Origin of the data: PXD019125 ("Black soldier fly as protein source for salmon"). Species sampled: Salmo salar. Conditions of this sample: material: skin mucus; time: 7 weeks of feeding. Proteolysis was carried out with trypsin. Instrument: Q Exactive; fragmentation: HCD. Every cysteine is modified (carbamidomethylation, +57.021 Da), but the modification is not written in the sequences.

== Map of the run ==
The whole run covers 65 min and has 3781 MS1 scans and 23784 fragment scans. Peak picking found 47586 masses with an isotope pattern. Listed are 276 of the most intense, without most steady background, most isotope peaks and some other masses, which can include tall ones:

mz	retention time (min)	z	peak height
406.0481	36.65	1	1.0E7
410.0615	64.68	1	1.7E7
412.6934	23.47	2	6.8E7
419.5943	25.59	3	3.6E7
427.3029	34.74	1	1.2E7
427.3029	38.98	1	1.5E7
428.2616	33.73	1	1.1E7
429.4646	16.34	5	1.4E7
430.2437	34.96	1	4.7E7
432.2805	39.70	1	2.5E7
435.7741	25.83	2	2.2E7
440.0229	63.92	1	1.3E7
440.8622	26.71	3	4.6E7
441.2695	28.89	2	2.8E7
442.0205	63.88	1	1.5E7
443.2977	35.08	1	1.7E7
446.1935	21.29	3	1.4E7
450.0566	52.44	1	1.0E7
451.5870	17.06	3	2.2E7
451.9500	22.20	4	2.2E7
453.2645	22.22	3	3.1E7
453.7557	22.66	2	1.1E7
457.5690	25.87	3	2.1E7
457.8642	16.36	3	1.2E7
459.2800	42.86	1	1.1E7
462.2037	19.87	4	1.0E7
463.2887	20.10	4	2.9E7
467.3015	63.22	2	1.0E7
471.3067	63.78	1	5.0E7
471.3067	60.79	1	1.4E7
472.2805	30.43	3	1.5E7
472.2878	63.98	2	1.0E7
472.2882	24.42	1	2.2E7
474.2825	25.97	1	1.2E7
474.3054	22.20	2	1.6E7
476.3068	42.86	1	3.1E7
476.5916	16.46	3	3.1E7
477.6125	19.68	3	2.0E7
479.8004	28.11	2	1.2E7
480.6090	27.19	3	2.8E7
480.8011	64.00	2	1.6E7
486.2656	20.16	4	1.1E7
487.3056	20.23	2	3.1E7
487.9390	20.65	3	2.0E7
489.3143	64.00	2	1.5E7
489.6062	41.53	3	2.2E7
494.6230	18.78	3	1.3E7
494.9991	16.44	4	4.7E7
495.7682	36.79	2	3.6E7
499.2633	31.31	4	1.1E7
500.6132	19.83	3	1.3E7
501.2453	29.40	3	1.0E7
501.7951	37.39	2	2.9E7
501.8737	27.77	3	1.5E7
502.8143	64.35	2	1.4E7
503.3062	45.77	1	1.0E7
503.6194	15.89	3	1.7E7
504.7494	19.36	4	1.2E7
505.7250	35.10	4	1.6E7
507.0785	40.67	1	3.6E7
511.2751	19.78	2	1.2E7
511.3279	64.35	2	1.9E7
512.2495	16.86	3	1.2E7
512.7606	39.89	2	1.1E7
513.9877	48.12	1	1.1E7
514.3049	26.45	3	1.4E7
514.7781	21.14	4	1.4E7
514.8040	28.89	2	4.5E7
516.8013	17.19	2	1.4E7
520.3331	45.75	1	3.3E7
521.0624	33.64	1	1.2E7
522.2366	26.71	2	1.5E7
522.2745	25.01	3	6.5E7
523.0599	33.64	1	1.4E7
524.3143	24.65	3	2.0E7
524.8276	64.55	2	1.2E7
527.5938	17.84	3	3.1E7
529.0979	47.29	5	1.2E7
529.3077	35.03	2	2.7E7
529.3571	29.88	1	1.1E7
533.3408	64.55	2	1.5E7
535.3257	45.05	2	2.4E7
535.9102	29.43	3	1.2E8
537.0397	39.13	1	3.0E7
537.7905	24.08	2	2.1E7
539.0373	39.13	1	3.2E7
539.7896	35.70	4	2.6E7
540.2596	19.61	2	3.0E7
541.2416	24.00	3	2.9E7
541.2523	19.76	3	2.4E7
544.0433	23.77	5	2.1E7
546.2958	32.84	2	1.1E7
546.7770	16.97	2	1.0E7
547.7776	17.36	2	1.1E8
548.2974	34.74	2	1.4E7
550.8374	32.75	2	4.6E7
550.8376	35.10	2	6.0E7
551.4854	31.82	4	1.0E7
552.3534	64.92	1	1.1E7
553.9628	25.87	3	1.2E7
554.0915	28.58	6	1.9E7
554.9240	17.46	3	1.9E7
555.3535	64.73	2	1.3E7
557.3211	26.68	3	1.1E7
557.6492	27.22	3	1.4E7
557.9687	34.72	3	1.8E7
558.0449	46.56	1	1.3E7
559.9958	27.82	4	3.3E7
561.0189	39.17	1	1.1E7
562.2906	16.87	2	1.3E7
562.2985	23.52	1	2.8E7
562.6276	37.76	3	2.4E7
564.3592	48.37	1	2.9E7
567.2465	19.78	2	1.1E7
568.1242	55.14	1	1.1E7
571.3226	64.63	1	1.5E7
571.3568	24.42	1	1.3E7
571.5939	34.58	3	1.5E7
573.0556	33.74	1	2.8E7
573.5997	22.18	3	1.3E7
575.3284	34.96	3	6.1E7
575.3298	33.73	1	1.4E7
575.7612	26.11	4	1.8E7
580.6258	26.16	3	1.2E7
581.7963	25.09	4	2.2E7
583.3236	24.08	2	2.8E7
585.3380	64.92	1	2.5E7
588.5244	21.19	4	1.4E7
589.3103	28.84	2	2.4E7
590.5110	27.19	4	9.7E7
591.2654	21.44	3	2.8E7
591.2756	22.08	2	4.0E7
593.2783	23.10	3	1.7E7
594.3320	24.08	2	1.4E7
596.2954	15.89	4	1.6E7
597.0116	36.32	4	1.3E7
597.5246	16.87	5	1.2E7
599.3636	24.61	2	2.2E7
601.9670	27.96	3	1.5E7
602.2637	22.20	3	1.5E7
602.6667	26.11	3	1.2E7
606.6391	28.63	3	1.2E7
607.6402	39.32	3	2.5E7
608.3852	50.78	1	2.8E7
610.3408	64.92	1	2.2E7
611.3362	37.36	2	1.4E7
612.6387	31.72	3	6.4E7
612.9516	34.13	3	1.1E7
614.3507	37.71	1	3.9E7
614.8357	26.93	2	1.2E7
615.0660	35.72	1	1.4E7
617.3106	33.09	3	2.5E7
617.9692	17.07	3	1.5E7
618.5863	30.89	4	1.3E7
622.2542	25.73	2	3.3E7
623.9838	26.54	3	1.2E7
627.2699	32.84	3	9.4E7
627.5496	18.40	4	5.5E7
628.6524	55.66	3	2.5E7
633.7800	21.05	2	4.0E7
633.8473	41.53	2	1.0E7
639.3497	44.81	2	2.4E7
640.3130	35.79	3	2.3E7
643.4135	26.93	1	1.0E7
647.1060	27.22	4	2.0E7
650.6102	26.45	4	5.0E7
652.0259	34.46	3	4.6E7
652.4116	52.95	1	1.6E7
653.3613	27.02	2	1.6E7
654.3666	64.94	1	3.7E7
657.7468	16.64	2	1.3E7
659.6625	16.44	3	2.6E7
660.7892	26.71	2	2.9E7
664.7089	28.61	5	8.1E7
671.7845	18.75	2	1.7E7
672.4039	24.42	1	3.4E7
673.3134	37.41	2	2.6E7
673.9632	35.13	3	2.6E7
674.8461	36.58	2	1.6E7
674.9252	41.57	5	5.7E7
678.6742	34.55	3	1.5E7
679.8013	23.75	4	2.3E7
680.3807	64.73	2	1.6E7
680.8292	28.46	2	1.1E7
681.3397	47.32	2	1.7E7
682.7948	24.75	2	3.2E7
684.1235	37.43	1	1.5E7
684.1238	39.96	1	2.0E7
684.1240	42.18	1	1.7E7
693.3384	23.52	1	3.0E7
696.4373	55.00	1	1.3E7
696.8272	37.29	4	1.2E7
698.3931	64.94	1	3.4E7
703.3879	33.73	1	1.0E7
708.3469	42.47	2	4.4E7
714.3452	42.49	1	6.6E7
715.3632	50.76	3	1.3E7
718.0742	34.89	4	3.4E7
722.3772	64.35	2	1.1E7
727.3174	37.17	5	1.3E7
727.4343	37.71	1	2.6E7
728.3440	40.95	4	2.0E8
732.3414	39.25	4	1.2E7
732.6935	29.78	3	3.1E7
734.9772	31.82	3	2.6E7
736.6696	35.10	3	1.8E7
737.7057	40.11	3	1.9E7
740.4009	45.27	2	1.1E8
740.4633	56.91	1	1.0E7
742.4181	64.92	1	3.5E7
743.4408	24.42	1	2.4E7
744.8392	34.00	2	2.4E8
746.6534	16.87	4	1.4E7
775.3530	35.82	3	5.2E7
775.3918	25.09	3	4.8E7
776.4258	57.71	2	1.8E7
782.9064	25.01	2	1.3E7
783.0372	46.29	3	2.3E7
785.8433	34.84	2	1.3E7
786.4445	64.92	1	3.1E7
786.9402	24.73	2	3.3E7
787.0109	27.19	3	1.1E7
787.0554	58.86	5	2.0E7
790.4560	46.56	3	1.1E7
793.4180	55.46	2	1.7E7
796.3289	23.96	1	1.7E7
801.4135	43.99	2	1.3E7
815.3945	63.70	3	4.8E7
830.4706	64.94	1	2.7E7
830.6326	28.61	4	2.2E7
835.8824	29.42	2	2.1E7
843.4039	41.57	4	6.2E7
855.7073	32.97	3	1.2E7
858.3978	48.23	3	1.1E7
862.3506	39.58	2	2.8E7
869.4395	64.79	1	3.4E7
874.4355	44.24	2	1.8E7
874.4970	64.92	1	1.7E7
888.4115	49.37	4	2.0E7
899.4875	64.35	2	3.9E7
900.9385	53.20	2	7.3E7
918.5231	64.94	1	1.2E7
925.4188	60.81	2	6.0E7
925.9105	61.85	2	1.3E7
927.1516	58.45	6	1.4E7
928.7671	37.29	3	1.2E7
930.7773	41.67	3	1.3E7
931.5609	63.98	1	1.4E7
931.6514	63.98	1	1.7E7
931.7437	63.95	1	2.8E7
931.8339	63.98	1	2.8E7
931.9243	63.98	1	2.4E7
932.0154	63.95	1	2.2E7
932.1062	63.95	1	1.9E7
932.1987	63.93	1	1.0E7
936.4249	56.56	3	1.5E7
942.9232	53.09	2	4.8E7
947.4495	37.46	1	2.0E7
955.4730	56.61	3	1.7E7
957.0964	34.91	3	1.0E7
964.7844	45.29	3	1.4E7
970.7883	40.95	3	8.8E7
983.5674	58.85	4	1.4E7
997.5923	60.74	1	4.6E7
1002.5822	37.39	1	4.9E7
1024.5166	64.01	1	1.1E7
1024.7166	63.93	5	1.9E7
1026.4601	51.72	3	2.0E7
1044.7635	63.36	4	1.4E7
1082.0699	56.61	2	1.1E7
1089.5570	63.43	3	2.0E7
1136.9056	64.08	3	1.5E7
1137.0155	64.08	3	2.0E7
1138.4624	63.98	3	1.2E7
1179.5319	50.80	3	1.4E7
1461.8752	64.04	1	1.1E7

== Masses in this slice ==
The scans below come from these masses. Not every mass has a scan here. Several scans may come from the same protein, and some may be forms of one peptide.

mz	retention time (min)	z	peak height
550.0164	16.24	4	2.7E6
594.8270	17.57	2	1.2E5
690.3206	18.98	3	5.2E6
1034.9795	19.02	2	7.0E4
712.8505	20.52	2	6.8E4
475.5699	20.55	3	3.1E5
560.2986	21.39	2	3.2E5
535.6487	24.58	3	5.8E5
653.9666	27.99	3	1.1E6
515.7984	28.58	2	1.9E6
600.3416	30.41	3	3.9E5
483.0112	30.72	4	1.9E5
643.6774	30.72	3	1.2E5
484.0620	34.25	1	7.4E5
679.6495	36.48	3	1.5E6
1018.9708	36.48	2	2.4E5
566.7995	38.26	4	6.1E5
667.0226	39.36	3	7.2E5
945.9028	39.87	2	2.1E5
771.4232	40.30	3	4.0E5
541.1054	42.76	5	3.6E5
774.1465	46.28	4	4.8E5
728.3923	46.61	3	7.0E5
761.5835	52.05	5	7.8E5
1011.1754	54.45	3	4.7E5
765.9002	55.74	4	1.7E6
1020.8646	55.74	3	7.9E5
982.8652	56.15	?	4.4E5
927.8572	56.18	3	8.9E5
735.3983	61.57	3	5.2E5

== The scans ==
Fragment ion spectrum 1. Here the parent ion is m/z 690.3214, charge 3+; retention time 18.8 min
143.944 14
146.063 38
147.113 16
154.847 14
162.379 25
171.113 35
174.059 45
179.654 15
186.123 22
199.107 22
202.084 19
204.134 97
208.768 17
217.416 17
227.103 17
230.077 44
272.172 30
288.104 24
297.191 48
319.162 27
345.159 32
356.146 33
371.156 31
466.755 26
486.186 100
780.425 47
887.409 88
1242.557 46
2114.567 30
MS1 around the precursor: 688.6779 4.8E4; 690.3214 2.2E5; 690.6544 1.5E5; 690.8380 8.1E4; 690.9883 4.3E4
What it could be:
1. [Acetyl]-MNDPAKKPEEPTPGTDDGK, probability 0.90
Fragment matches:
- 146.063: a1
- 147.113: y1
- 171.113: int(PT-CO)
- 174.059: b1
- 186.123: y2-H2O
- 199.107: int(PT)
- 202.084: int(ND-CO)
- 204.134: y2
- 227.103: int(PE)
- 230.077: int(ND)
- 288.104: b2
- 297.191: int(PAK)
- 319.162: y3
- 345.159: y7++
- 356.146: int(PEE)
- 371.156: int(PGTD)
- 486.186: int(PGTDD)
- 887.409: y9
- 1242.557: y12

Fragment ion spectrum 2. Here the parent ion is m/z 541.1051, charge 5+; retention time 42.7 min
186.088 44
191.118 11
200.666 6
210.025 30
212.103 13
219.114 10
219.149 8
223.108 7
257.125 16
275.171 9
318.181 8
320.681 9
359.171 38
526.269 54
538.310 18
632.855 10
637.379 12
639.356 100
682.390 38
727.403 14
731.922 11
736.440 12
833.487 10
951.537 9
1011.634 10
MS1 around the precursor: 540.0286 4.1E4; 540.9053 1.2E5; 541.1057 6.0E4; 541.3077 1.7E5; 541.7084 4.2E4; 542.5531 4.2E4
What it could be:
1. ANAFVAELKGLDPARVNVPVIGGHAGK at M+1, probability 0.60
Fragment matches:
- 186.088: b2
- 191.118: int(AF-CO)
- 219.114: int(AF)
- 257.125: b3
- 275.171: y3
- 318.181: int(AFV)
- 526.269: y6
- 538.310: int(PARVN)
- 637.379: int(PARVNV)
- 639.356: y7

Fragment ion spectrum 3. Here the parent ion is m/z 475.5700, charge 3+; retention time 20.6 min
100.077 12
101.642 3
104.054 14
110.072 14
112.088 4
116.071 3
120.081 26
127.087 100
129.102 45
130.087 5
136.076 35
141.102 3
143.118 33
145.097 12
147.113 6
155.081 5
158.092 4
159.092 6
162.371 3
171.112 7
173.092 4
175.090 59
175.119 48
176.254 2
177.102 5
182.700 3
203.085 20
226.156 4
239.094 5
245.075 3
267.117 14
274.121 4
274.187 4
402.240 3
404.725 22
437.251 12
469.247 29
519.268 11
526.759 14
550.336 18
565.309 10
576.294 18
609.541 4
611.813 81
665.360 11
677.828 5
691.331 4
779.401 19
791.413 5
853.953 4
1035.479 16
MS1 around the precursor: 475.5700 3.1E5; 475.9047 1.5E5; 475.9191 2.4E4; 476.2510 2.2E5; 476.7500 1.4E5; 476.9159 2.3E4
What it could be:
1. AMAVDESRYQVR, probability 0.99
Fragment matches:
- 104.054: M immonium
- 112.088: R-NH3 immonium
- 136.076: Y immonium
- 143.118: int(AV-CO)
- 158.092: y1-NH3
- 171.112: int(AV)
- 175.090: a2
- 175.119: y1
- 203.085: b2
- 245.075: int(DE)
- 274.121: b3
- 274.187: y2
- 404.725: y6++
- 469.247: y7++
- 526.759: y8++
- 565.309: y4
- 576.294: y9++
- 611.813: y10++
- 791.413: y6-NH3
- 1035.479: y8-NH3

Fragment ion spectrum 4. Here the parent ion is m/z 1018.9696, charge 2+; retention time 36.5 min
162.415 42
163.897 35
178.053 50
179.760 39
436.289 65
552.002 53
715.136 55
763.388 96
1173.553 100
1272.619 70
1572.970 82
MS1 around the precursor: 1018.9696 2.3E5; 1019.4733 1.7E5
What it could be:
1. LAEQYCVCHLATGDMLR, probability 0.60
Fragment matches:
- 763.388: y7
- 1173.553: y10
- 1272.619: y11

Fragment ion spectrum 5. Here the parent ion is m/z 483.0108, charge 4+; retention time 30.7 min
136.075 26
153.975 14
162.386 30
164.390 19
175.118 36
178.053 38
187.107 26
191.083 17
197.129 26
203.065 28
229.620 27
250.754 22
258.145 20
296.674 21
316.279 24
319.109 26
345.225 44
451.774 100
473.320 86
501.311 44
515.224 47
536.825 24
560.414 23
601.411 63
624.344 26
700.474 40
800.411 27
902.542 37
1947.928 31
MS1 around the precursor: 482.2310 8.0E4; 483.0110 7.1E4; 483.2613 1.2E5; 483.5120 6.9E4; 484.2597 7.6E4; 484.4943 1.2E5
What it could be:
1. APSMQLNDAVSDVKKGIR, probability 0.99
Fragment matches:
- 175.118: y1
- 187.107: int(VS)
- 203.065: int(SD)
- 258.145: int(AVS)
- 345.225: y3
- 451.774: y8++
- 473.320: y4
- 501.311: y9++
- 515.224: b5
- 536.825: y10++
- 601.411: y5
- 700.474: y6
- 902.542: y8

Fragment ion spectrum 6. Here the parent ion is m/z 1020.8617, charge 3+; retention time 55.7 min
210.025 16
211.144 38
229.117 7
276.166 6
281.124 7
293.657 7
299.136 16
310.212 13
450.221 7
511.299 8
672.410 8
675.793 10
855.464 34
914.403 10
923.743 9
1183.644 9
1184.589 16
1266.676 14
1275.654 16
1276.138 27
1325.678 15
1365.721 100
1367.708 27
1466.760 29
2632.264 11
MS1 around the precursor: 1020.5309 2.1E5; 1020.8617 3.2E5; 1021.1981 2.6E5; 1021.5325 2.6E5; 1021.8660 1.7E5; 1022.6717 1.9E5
What it could be:
1. NSPLVGELSLFDIAHTPGVAADLSHIETR at M+1, probability 0.60
Fragment matches:
- 211.144: int(PL)
- 229.117: int(DI)
- 276.166: y2
- 281.124: b3-H2O
- 299.136: b3
- 310.212: int(PLV)
- 855.464: y7
- 1365.721: y13
- 1367.708: b13-H2O
- 1466.760: y14

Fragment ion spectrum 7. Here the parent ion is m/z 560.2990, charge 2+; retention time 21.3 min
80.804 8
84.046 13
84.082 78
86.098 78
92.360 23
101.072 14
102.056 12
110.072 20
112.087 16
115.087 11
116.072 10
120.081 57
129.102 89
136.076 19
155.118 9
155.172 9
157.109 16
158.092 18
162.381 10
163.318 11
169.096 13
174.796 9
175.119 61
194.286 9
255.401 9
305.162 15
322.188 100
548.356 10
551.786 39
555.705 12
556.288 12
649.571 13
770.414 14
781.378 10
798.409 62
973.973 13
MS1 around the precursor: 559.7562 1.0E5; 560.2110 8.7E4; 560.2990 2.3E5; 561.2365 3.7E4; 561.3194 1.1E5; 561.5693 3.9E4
What it could be:
1. RNEGVIEFR, probability 0.65
Fragment matches:
- 84.046: E-H2O immonium
- 86.098: L/I immonium
- 102.056: E immonium
- 112.087: R-NH3 immonium
- 120.081: F immonium
- 157.109: y1-H2O
- 158.092: y1-NH3
- 175.119: y1
- 305.162: y2-NH3
- 322.188: y2
- 551.786: prec-NH3++
- 556.288: b5
- 770.414: a7
- 781.378: b7-NH3
- 798.409: b7

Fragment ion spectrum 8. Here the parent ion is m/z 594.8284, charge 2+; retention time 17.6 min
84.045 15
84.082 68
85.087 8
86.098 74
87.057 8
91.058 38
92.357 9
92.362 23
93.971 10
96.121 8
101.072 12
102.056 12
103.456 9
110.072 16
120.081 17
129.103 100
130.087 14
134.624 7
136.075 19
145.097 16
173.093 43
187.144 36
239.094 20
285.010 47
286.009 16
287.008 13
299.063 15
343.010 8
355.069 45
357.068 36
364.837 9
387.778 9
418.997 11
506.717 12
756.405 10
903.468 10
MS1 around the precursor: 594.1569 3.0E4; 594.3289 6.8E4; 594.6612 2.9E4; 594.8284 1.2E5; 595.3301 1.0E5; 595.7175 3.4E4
What it could be:
1. TALFGANPNRK, probability 0.90
Fragment matches:
- 84.082: K-NH3 immonium
- 86.098: L/I immonium
- 87.057: N immonium
- 120.081: F immonium
- 129.103: y1-H2O
- 130.087: y1-NH3
- 145.097: a2
- 173.093: b2
- 756.405: y7
- 903.468: y8

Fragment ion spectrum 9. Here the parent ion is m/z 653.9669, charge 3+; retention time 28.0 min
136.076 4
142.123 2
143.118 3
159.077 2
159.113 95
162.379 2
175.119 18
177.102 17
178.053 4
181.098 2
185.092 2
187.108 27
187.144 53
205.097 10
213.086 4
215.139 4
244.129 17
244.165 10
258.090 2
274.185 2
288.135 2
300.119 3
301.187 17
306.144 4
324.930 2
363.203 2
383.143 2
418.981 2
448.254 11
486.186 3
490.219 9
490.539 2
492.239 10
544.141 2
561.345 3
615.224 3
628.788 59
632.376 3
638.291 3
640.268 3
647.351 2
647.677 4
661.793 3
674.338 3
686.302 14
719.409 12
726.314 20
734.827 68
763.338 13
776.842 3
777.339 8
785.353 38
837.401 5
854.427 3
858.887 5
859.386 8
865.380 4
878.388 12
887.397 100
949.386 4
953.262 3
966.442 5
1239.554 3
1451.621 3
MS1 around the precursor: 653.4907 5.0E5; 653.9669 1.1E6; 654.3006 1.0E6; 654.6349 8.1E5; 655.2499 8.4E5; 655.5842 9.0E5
What it could be:
1. SVGFTPDSGEEYTCRVR, probability 0.99
Fragment matches:
- 136.076: Y immonium
- 159.113: a2
- 175.119: y1
- 177.102: int(GF-CO)
- 185.092: int(PD-CO)
- 187.108: b2
- 205.097: int(GF)
- 213.086: int(PD)
- 244.129: b3
- 274.185: y2
- 288.135: int(GFT-H2O)
- 300.119: int(PDS)
- 306.144: int(GFT)
- 486.186: int(PDSGE)
- 492.239: b5
- 615.224: int(PDSGEE)
- 628.788: y10++
- 674.338: y5-NH3
- 686.302: y11++
- 726.314: y12-NH3++
- 734.827: y12++
- 776.842: y13-NH3++
- 785.353: y13++
- 837.401: y6-NH3
- 854.427: y6
- 858.887: y14++
- 859.386: y14++ 13C
- 878.388: y15-H2O++
- 887.397: y15++
- 966.442: y7-NH3
- 1239.554: y10-NH3
- 1451.621: y12-NH3

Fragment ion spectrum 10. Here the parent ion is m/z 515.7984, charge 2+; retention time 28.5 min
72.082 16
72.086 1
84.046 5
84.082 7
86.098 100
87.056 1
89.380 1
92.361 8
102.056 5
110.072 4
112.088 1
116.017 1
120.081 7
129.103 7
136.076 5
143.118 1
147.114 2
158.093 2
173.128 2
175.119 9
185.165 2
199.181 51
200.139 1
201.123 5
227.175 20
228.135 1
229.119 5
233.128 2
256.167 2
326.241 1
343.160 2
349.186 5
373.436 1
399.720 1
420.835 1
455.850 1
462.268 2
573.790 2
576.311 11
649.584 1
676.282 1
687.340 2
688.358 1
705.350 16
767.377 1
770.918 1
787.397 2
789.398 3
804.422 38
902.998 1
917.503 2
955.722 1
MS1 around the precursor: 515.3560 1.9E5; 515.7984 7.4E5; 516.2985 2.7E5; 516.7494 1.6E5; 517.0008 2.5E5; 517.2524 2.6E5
What it could be:
1. LIVENLSSR, probability 0.75
2. IIVENLSSR, probability 0.25
I/L variants: identical fragment masses.
Fragment matches, taking the likeliest candidate:
- 72.082: V immonium
- 84.046: E-H2O immonium
- 86.098: L/I immonium
- 87.056: N immonium
- 102.056: E immonium
- 112.088: R-NH3 immonium
- 158.093: y1-NH3
- 173.128: int(LS-CO)
- 175.119: y1
- 199.181: a2
- 200.139: int(NL-CO)
- 201.123: int(LS)
- 227.175: b2
- 228.135: int(NL)
- 229.119: int(VE)
- 326.241: b3
- 343.160: int(VEN)
- 349.186: y3
- 462.268: y4
- 576.311: y5
- 687.340: y6-H2O
- 705.350: y6
- 787.397: y7-NH3
- 804.422: y7
- 917.503: y8

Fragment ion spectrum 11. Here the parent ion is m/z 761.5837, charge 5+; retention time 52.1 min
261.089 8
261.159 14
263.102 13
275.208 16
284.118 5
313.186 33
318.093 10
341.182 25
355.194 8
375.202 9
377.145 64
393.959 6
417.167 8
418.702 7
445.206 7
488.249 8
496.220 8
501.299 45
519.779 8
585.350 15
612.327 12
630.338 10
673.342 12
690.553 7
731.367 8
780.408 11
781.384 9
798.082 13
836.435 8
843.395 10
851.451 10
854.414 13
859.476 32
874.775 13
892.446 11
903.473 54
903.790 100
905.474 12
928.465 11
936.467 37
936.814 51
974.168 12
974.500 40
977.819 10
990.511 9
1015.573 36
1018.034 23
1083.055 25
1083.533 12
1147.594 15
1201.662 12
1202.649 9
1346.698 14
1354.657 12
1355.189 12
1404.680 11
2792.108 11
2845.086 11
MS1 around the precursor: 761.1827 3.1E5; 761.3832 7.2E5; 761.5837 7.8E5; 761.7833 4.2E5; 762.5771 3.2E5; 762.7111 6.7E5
What it could be: none found

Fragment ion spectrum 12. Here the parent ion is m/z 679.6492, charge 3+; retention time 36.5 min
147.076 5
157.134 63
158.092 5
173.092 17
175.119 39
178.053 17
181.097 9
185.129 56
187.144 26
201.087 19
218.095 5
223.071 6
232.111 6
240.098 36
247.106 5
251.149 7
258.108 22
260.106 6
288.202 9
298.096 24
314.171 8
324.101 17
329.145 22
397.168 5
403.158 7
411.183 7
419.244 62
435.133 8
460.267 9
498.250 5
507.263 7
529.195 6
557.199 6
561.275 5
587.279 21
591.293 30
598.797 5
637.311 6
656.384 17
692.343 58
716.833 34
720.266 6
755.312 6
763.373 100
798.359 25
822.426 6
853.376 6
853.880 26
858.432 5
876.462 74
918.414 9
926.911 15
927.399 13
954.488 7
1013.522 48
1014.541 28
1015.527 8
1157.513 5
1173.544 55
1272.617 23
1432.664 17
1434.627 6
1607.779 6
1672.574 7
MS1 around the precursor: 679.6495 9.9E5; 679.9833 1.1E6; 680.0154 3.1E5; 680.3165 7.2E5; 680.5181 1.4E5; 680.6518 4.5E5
What it could be:
1. LAEQYCVCHLATGDMLR, probability 0.99
Fragment matches:
- 157.134: a2
- 158.092: y1-NH3
- 173.092: int(AT)
- 175.119: y1
- 185.129: b2
- 201.087: int(AE)
- 232.111: int(CV-CO)
- 240.098: int(EQ-H2O)
- 251.149: int(HL)
- 258.108: int(EQ)
- 260.106: int(CV)
- 288.202: y2
- 298.096: int(CH)
- 314.171: b3
- 324.101: int(YC)
- 329.145: int(AEQ)
- 397.168: int(VCH)
- 411.183: int(CHL)
- 419.244: y3
- 507.263: y9++
- 557.199: int(CVCH)
- 587.279: y10++
- 591.293: y5
- 692.343: y6
- 716.833: y12++
- 763.373: y7
- 798.359: y13++
- 853.376: y14-H2O++
- 853.880: y14-NH3++
- 876.462: y8
- 926.911: y15++
- 1013.522: y9
- 1173.544: y10
- 1272.617: y11
- 1432.664: y12

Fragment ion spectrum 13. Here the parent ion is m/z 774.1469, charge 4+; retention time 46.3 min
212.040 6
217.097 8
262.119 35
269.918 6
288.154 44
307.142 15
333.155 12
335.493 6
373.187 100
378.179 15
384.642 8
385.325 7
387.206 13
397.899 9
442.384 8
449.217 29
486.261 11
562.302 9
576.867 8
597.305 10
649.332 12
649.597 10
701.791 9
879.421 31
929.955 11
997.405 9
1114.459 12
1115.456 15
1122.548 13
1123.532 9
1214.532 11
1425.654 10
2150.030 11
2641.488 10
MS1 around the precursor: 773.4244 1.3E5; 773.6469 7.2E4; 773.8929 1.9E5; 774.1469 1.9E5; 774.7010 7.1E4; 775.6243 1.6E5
What it could be:
1. AVEDKACNCLLLKVNQIGSVTESLAACK at M+2, probability 0.85
Fragment matches:
- 288.154: int(SVT)
- 307.142: y2
- 378.179: y3
- 387.206: int(CLL)
- 449.217: y4
- 562.302: y5
- 649.332: y6
- 879.421: y8
- 1122.548: y11

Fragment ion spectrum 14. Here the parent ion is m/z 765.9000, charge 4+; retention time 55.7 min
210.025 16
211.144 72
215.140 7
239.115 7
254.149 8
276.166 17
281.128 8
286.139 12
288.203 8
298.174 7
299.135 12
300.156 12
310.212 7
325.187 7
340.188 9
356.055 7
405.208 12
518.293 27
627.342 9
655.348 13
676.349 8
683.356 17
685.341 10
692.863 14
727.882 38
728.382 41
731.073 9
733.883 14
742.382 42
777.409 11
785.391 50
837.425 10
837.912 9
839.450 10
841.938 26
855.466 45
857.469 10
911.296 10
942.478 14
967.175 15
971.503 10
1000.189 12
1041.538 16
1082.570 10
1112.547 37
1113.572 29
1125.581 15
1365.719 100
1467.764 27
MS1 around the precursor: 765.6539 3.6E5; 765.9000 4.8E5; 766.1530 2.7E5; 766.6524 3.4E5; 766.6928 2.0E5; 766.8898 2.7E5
What it could be:
1. NSPLVGELSLFDIAHTPGVAADLSHIETR at M+1, probability 0.90
Fragment matches:
- 254.149: int(PGV)
- 276.166: y2
- 281.128: b3-H2O
- 286.139: int(VGE)
- 298.174: int(SPL)
- 299.135: b3
- 300.156: int(GEL)
- 310.212: int(PLV)
- 325.187: int(PGVA)
- 405.208: y3
- 518.293: y4
- 655.348: y5
- 683.356: y13++
- 733.883: y14++
- 742.382: y6
- 855.466: y7
- 1041.538: y9
- 1125.581: y21++
- 1365.719: y13

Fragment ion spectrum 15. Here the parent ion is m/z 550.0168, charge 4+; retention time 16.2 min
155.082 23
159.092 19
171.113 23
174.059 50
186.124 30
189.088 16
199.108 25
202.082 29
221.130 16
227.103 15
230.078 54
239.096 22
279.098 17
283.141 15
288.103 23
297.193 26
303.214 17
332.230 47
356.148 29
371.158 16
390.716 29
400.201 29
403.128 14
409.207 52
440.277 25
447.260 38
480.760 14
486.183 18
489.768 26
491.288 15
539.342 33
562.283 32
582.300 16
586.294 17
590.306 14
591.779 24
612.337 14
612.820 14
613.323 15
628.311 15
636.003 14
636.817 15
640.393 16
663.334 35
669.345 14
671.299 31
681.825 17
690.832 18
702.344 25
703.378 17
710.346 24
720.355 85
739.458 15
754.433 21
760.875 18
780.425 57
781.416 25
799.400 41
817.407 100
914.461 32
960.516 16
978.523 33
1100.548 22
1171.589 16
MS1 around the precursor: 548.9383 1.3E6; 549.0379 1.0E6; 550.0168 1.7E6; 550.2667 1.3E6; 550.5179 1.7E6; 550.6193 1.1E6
Compared with scan 1, the neutral mass is about 128.10 Da heavier. Shared peaks include scan 1's b1 and b2. Shifted by that mass, divided by the ion's charge: scan 1's y2 to 332.230 (y3 here), y3 to 447.260 (y4 here), y7++ to 409.207 (y8++ here).
What it could be:
1. [Acetyl]-MNDPAKKPEEPTPGTDDGKK, probability 0.99
Fragment matches:
- 174.059: b1
- 288.103: b2
- 297.193: int(PAK)
- 332.230: y3
- 356.148: int(PEE)
- 371.158: int(PGTD)
- 400.201: y8-H2O++
- 403.128: b3
- 409.207: y8++
- 447.260: y4
- 486.183: int(PGTDD)
- 562.283: y5
- 591.779: b10++
- 663.334: y6
- 681.825: b12-H2O++
- 690.832: b12++
- 702.344: y7-H2O
- 720.355: y7
- 799.400: y8-H2O
- 817.407: y8

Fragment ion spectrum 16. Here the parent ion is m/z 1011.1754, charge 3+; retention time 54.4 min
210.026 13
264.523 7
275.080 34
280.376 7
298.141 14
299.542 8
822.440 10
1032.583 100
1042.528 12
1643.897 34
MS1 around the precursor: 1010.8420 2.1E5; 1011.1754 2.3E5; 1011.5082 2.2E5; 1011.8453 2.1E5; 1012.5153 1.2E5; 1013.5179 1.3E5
What it could be:
1. NCPEAMICIIANPVNSTIPITSEVMKK at M+1, probability 0.60
Fragment matches:
- 275.080: b2
- 298.141: int(PEA)
- 822.440: y7
- 1032.583: y9
- 1643.897: y15

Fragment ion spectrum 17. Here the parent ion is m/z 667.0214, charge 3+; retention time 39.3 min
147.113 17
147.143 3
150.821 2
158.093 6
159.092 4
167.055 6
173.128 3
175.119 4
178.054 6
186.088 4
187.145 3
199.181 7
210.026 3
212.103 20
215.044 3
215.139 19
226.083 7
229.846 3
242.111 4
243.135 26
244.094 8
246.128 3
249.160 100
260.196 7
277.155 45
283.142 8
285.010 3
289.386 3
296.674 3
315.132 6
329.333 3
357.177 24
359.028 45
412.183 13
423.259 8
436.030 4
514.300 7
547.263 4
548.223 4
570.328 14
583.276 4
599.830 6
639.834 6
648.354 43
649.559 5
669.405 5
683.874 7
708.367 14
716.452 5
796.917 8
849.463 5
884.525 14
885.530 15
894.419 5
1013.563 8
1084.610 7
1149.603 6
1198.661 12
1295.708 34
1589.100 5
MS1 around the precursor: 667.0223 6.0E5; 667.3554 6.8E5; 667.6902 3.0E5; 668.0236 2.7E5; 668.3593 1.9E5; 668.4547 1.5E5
What it could be:
1. YLIENAPNAESKVFYLK, probability 0.99
Fragment matches:
- 147.113: y1
- 158.093: int(NA-CO)
- 186.088: int(NA)
- 212.103: int(PN)
- 215.139: int(IE-CO)
- 226.083: int(EN-H2O)
- 243.135: int(IE)
- 244.094: int(EN)
- 249.160: a2
- 260.196: y2
- 277.155: b2
- 283.142: int(NAP)
- 315.132: int(ENA)
- 357.177: int(IEN)
- 412.183: int(ENAP)
- 423.259: y3
- 570.328: y4
- 599.830: y10++
- 639.834: y11-NH3++
- 648.354: y11++
- 669.405: y5
- 683.874: y12++
- 796.917: y14-NH3++
- 884.525: y7
- 885.530: y7 13C
- 1013.563: y8
- 1084.610: y9
- 1198.661: y10
- 1295.708: y11

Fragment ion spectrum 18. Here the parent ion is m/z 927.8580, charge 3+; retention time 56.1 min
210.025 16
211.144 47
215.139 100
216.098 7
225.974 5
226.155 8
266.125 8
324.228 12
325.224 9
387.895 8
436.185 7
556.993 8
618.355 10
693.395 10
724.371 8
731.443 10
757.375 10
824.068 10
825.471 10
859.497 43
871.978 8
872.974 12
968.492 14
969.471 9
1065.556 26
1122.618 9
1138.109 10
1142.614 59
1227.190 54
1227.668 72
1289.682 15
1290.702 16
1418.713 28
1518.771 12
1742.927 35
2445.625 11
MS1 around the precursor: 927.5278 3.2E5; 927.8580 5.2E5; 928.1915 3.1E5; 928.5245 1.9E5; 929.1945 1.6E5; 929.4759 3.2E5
What it could be:
1. TIIPLISQATPKVEFPADQLSALTAR at M+1, probability 0.90
Fragment matches:
- 211.144: int(IP)
- 215.139: b2
- 216.098: int(SQ)
- 226.155: int(PK)
- 324.228: int(IIP)
- 325.224: int(PKV)
- 618.355: y6
- 731.443: y7
- 859.497: y8
- 871.978: y16++
- 1065.556: y20++
- 1142.614: y11
- 1227.190: y23++
- 1289.682: y12
- 1418.713: y13
- 1742.927: y16

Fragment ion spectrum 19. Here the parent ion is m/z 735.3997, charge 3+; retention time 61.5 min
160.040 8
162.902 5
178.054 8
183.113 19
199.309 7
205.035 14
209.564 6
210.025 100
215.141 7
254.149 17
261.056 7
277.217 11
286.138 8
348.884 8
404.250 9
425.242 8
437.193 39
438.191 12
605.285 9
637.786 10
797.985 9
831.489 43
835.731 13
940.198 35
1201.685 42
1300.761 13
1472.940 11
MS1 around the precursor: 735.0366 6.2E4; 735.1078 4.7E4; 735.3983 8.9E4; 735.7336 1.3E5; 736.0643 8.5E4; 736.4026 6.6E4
What it could be:
1. LSAFEENLVADAIGELKGSIK, probability 0.60
Fragment matches:
- 183.113: b2-H2O
- 254.149: b3-H2O
- 286.138: int(VAD)
- 404.250: y4
- 831.489: y8
- 1201.685: y12
- 1300.761: y13

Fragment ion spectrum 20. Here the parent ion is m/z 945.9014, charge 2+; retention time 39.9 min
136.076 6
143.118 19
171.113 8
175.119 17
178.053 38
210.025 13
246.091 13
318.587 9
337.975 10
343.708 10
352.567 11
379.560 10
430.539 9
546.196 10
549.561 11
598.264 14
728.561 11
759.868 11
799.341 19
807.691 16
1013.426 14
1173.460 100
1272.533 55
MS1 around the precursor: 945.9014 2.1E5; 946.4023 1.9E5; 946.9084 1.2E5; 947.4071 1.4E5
What it could be:
1. GLESTMVCVDNSEYMR, probability 0.90
Fragment matches:
- 136.076: Y immonium
- 143.118: a2
- 171.113: b2
- 175.119: y1
- 598.264: y4
- 799.341: y6
- 1013.426: y8
- 1173.460: y9
- 1272.533: y10

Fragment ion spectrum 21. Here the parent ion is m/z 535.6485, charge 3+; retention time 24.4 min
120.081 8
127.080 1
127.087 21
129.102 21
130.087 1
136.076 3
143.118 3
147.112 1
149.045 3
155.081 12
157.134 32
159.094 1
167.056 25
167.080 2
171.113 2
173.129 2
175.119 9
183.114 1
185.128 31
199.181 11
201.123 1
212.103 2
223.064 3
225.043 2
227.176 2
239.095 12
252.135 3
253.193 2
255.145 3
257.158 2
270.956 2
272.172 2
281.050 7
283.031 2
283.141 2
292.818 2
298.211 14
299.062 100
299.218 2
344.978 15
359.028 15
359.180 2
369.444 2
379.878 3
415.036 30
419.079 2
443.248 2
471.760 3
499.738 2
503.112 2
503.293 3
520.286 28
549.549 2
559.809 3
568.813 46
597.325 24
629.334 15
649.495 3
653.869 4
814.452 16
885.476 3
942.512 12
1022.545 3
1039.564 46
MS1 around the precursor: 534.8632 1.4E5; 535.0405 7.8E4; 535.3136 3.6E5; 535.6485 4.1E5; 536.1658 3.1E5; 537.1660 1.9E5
What it could be:
1. AILLGPPGAGKGTQAPR at M+1, probability 0.99
Fragment matches:
- 127.087: int(GP-CO)
- 143.118: int(LG-CO)
- 155.081: int(GP)
- 157.134: a2
- 171.113: int(LG)
- 175.119: y1
- 185.128: b2
- 199.181: int(IL-CO)
- 227.176: int(IL)
- 252.135: int(GPP)
- 255.145: y2-NH3
- 272.172: y2
- 283.141: int(PGAG)
- 298.211: b3
- 443.248: y9++
- 471.760: y10++
- 520.286: y11++
- 559.809: y12-H2O++
- 568.813: y12++
- 597.325: y13++
- 629.334: y6
- 653.869: y14++
- 814.452: y8
- 942.512: y10
- 1022.545: y11-NH3
- 1039.564: y11

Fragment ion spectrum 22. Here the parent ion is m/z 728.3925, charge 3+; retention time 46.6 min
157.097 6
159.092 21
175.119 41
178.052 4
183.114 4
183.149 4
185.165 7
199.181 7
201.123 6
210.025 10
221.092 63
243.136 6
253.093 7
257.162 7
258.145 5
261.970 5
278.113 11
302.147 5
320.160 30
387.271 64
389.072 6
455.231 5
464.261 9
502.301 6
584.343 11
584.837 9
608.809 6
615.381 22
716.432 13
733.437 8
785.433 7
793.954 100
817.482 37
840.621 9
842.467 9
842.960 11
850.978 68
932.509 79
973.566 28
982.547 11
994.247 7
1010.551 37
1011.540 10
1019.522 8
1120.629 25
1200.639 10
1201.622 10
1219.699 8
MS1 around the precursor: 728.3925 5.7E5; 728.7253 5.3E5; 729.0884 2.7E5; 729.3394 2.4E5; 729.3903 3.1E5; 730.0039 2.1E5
What it could be:
1. YGVYNPNRVFGVTTLDIVR, probability 0.99
Fragment matches:
- 157.097: int(GV)
- 175.119: y1
- 183.114: int(VT-H2O)
- 201.123: int(VT)
- 221.092: b2
- 243.136: y4-NH3++
- 257.162: y2-NH3
- 258.145: int(GVT)
- 278.113: int(YN)
- 302.147: b3-H2O
- 320.160: b3
- 387.271: y3
- 502.301: y4
- 615.381: y5
- 716.432: y6
- 785.433: y14-NH3++
- 793.954: y14++
- 817.482: y7
- 842.467: y15-NH3++
- 850.978: y15++
- 932.509: y16++
- 973.566: y9
- 1010.551: y18++
- 1120.629: y10
- 1219.699: y11

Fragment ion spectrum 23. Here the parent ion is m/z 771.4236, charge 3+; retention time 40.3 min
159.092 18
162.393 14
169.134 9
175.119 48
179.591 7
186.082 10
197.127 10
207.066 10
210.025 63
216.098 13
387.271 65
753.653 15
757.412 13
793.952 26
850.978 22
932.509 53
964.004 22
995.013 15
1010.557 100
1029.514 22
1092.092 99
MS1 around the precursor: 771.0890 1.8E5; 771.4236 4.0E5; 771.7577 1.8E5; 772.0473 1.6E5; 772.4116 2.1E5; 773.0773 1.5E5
What it could be:
1. KYGVYNPNRVFGVTTLDIVR at M+1, probability 0.90
Fragment matches:
- 175.119: y1
- 387.271: y3
- 793.952: y14++
- 850.978: y15++
- 932.509: y16++
- 1010.557: y18++
- 1092.092: y19++

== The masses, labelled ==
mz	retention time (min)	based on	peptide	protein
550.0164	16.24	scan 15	[Acetyl]-MNDPAKKPEEPTPGTDDGKK	si:dkey-248g15.3
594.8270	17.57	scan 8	TALFGANPNRK	VATE1
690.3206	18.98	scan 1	[Acetyl]-MNDPAKKPEEPTPGTDDGK	si:dkey-248g15.3
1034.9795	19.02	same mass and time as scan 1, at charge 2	[Acetyl]-MNDPAKKPEEPTPGTDDGK	si:dkey-248g15.3
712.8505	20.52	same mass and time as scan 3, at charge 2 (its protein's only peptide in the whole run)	AMAVDESRYQVR	DHB14 (rests on one peptide)
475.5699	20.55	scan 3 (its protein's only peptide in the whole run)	AMAVDESRYQVR	DHB14 (rests on one peptide)
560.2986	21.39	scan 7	RNEGVIEFR (uncertain)	Serine/arginine-rich splicing factor 4 (A0A1S3Q2G7), if the peptide is right
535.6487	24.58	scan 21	AILLGPPGAGKGTQAPR at M+1	ak2
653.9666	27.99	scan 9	SVGFTPDSGEEYTCRVR	B2m
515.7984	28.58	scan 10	LIVENLSSR (I or L uncertain)	Serine/arginine-rich splicing factor 4 (A0A1S3Q2G7)
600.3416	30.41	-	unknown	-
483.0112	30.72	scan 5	APSMQLNDAVSDVKKGIR	a variant or close relative of ak2
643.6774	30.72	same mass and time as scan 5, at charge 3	APSMQLNDAVSDVKKGIR	a variant or close relative of ak2
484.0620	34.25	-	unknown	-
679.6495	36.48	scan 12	LAEQYCVCHLATGDMLR	ak2
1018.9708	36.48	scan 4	LAEQYCVCHLATGDMLR (uncertain)	ak2, if the peptide is right
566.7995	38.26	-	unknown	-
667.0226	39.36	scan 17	YLIENAPNAESKVFYLK	14-3-3 protein zeta (B5XDU3)
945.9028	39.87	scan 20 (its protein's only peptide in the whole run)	GLESTMVCVDNSEYMR	26S proteasome non-ATPase regulatory subunit 4 (A0ABM3E313) (rests on one peptide)
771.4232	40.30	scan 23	KYGVYNPNRVFGVTTLDIVR at M+1	Malate dehydrogenase (B5DGS4)
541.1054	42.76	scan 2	ANAFVAELKGLDPARVNVPVIGGHAGK at M+1 (uncertain)	Malate dehydrogenase (B5DGS4), if the peptide is right
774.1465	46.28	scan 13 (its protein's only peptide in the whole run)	AVEDKACNCLLLKVNQIGSVTESLAACK at M+2	eno1b (rests on one peptide)
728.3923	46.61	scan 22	YGVYNPNRVFGVTTLDIVR	Malate dehydrogenase (B5DGS4)
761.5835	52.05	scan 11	unknown	-
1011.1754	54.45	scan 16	NCPEAMICIIANPVNSTIPITSEVMKK at M+1 (uncertain)	Malate dehydrogenase (B5DGS4), if the peptide is right
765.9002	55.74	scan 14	NSPLVGELSLFDIAHTPGVAADLSHIETR at M+1	Malate dehydrogenase (B5DGS4)
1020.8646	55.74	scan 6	NSPLVGELSLFDIAHTPGVAADLSHIETR at M+1 (uncertain)	Malate dehydrogenase (B5DGS4), if the peptide is right
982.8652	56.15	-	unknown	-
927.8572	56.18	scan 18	TIIPLISQATPKVEFPADQLSALTAR at M+1	Malate dehydrogenase (B5DGS4)
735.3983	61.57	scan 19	LSAFEENLVADAIGELKGSIK (uncertain)	Malate dehydrogenase (B5DGS4), if the peptide is right

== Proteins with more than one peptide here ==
- Scans 1 and 15: 2 peptides of Probable H/ACA ribonucleoprotein complex subunit 1 (si:dkey-248g15.3, A0A1S3NVZ3). These scans cover residues 1-20 of its 87 residues.
- Scans 5, 12 and 21: 3 peptides of Adenylate kinase 2, mitochondrial (ak2, B5XCA1) or of its close relatives. Scan 4 may belong here too.
- Scans 14, 18, 22 and 23: 4 peptides of Malate dehydrogenase (B5DGS4). These scans cover residues 46-74, 157-176 and 204-229 of its 338 residues. Scans 2, 6, 16 and 19 may belong here too.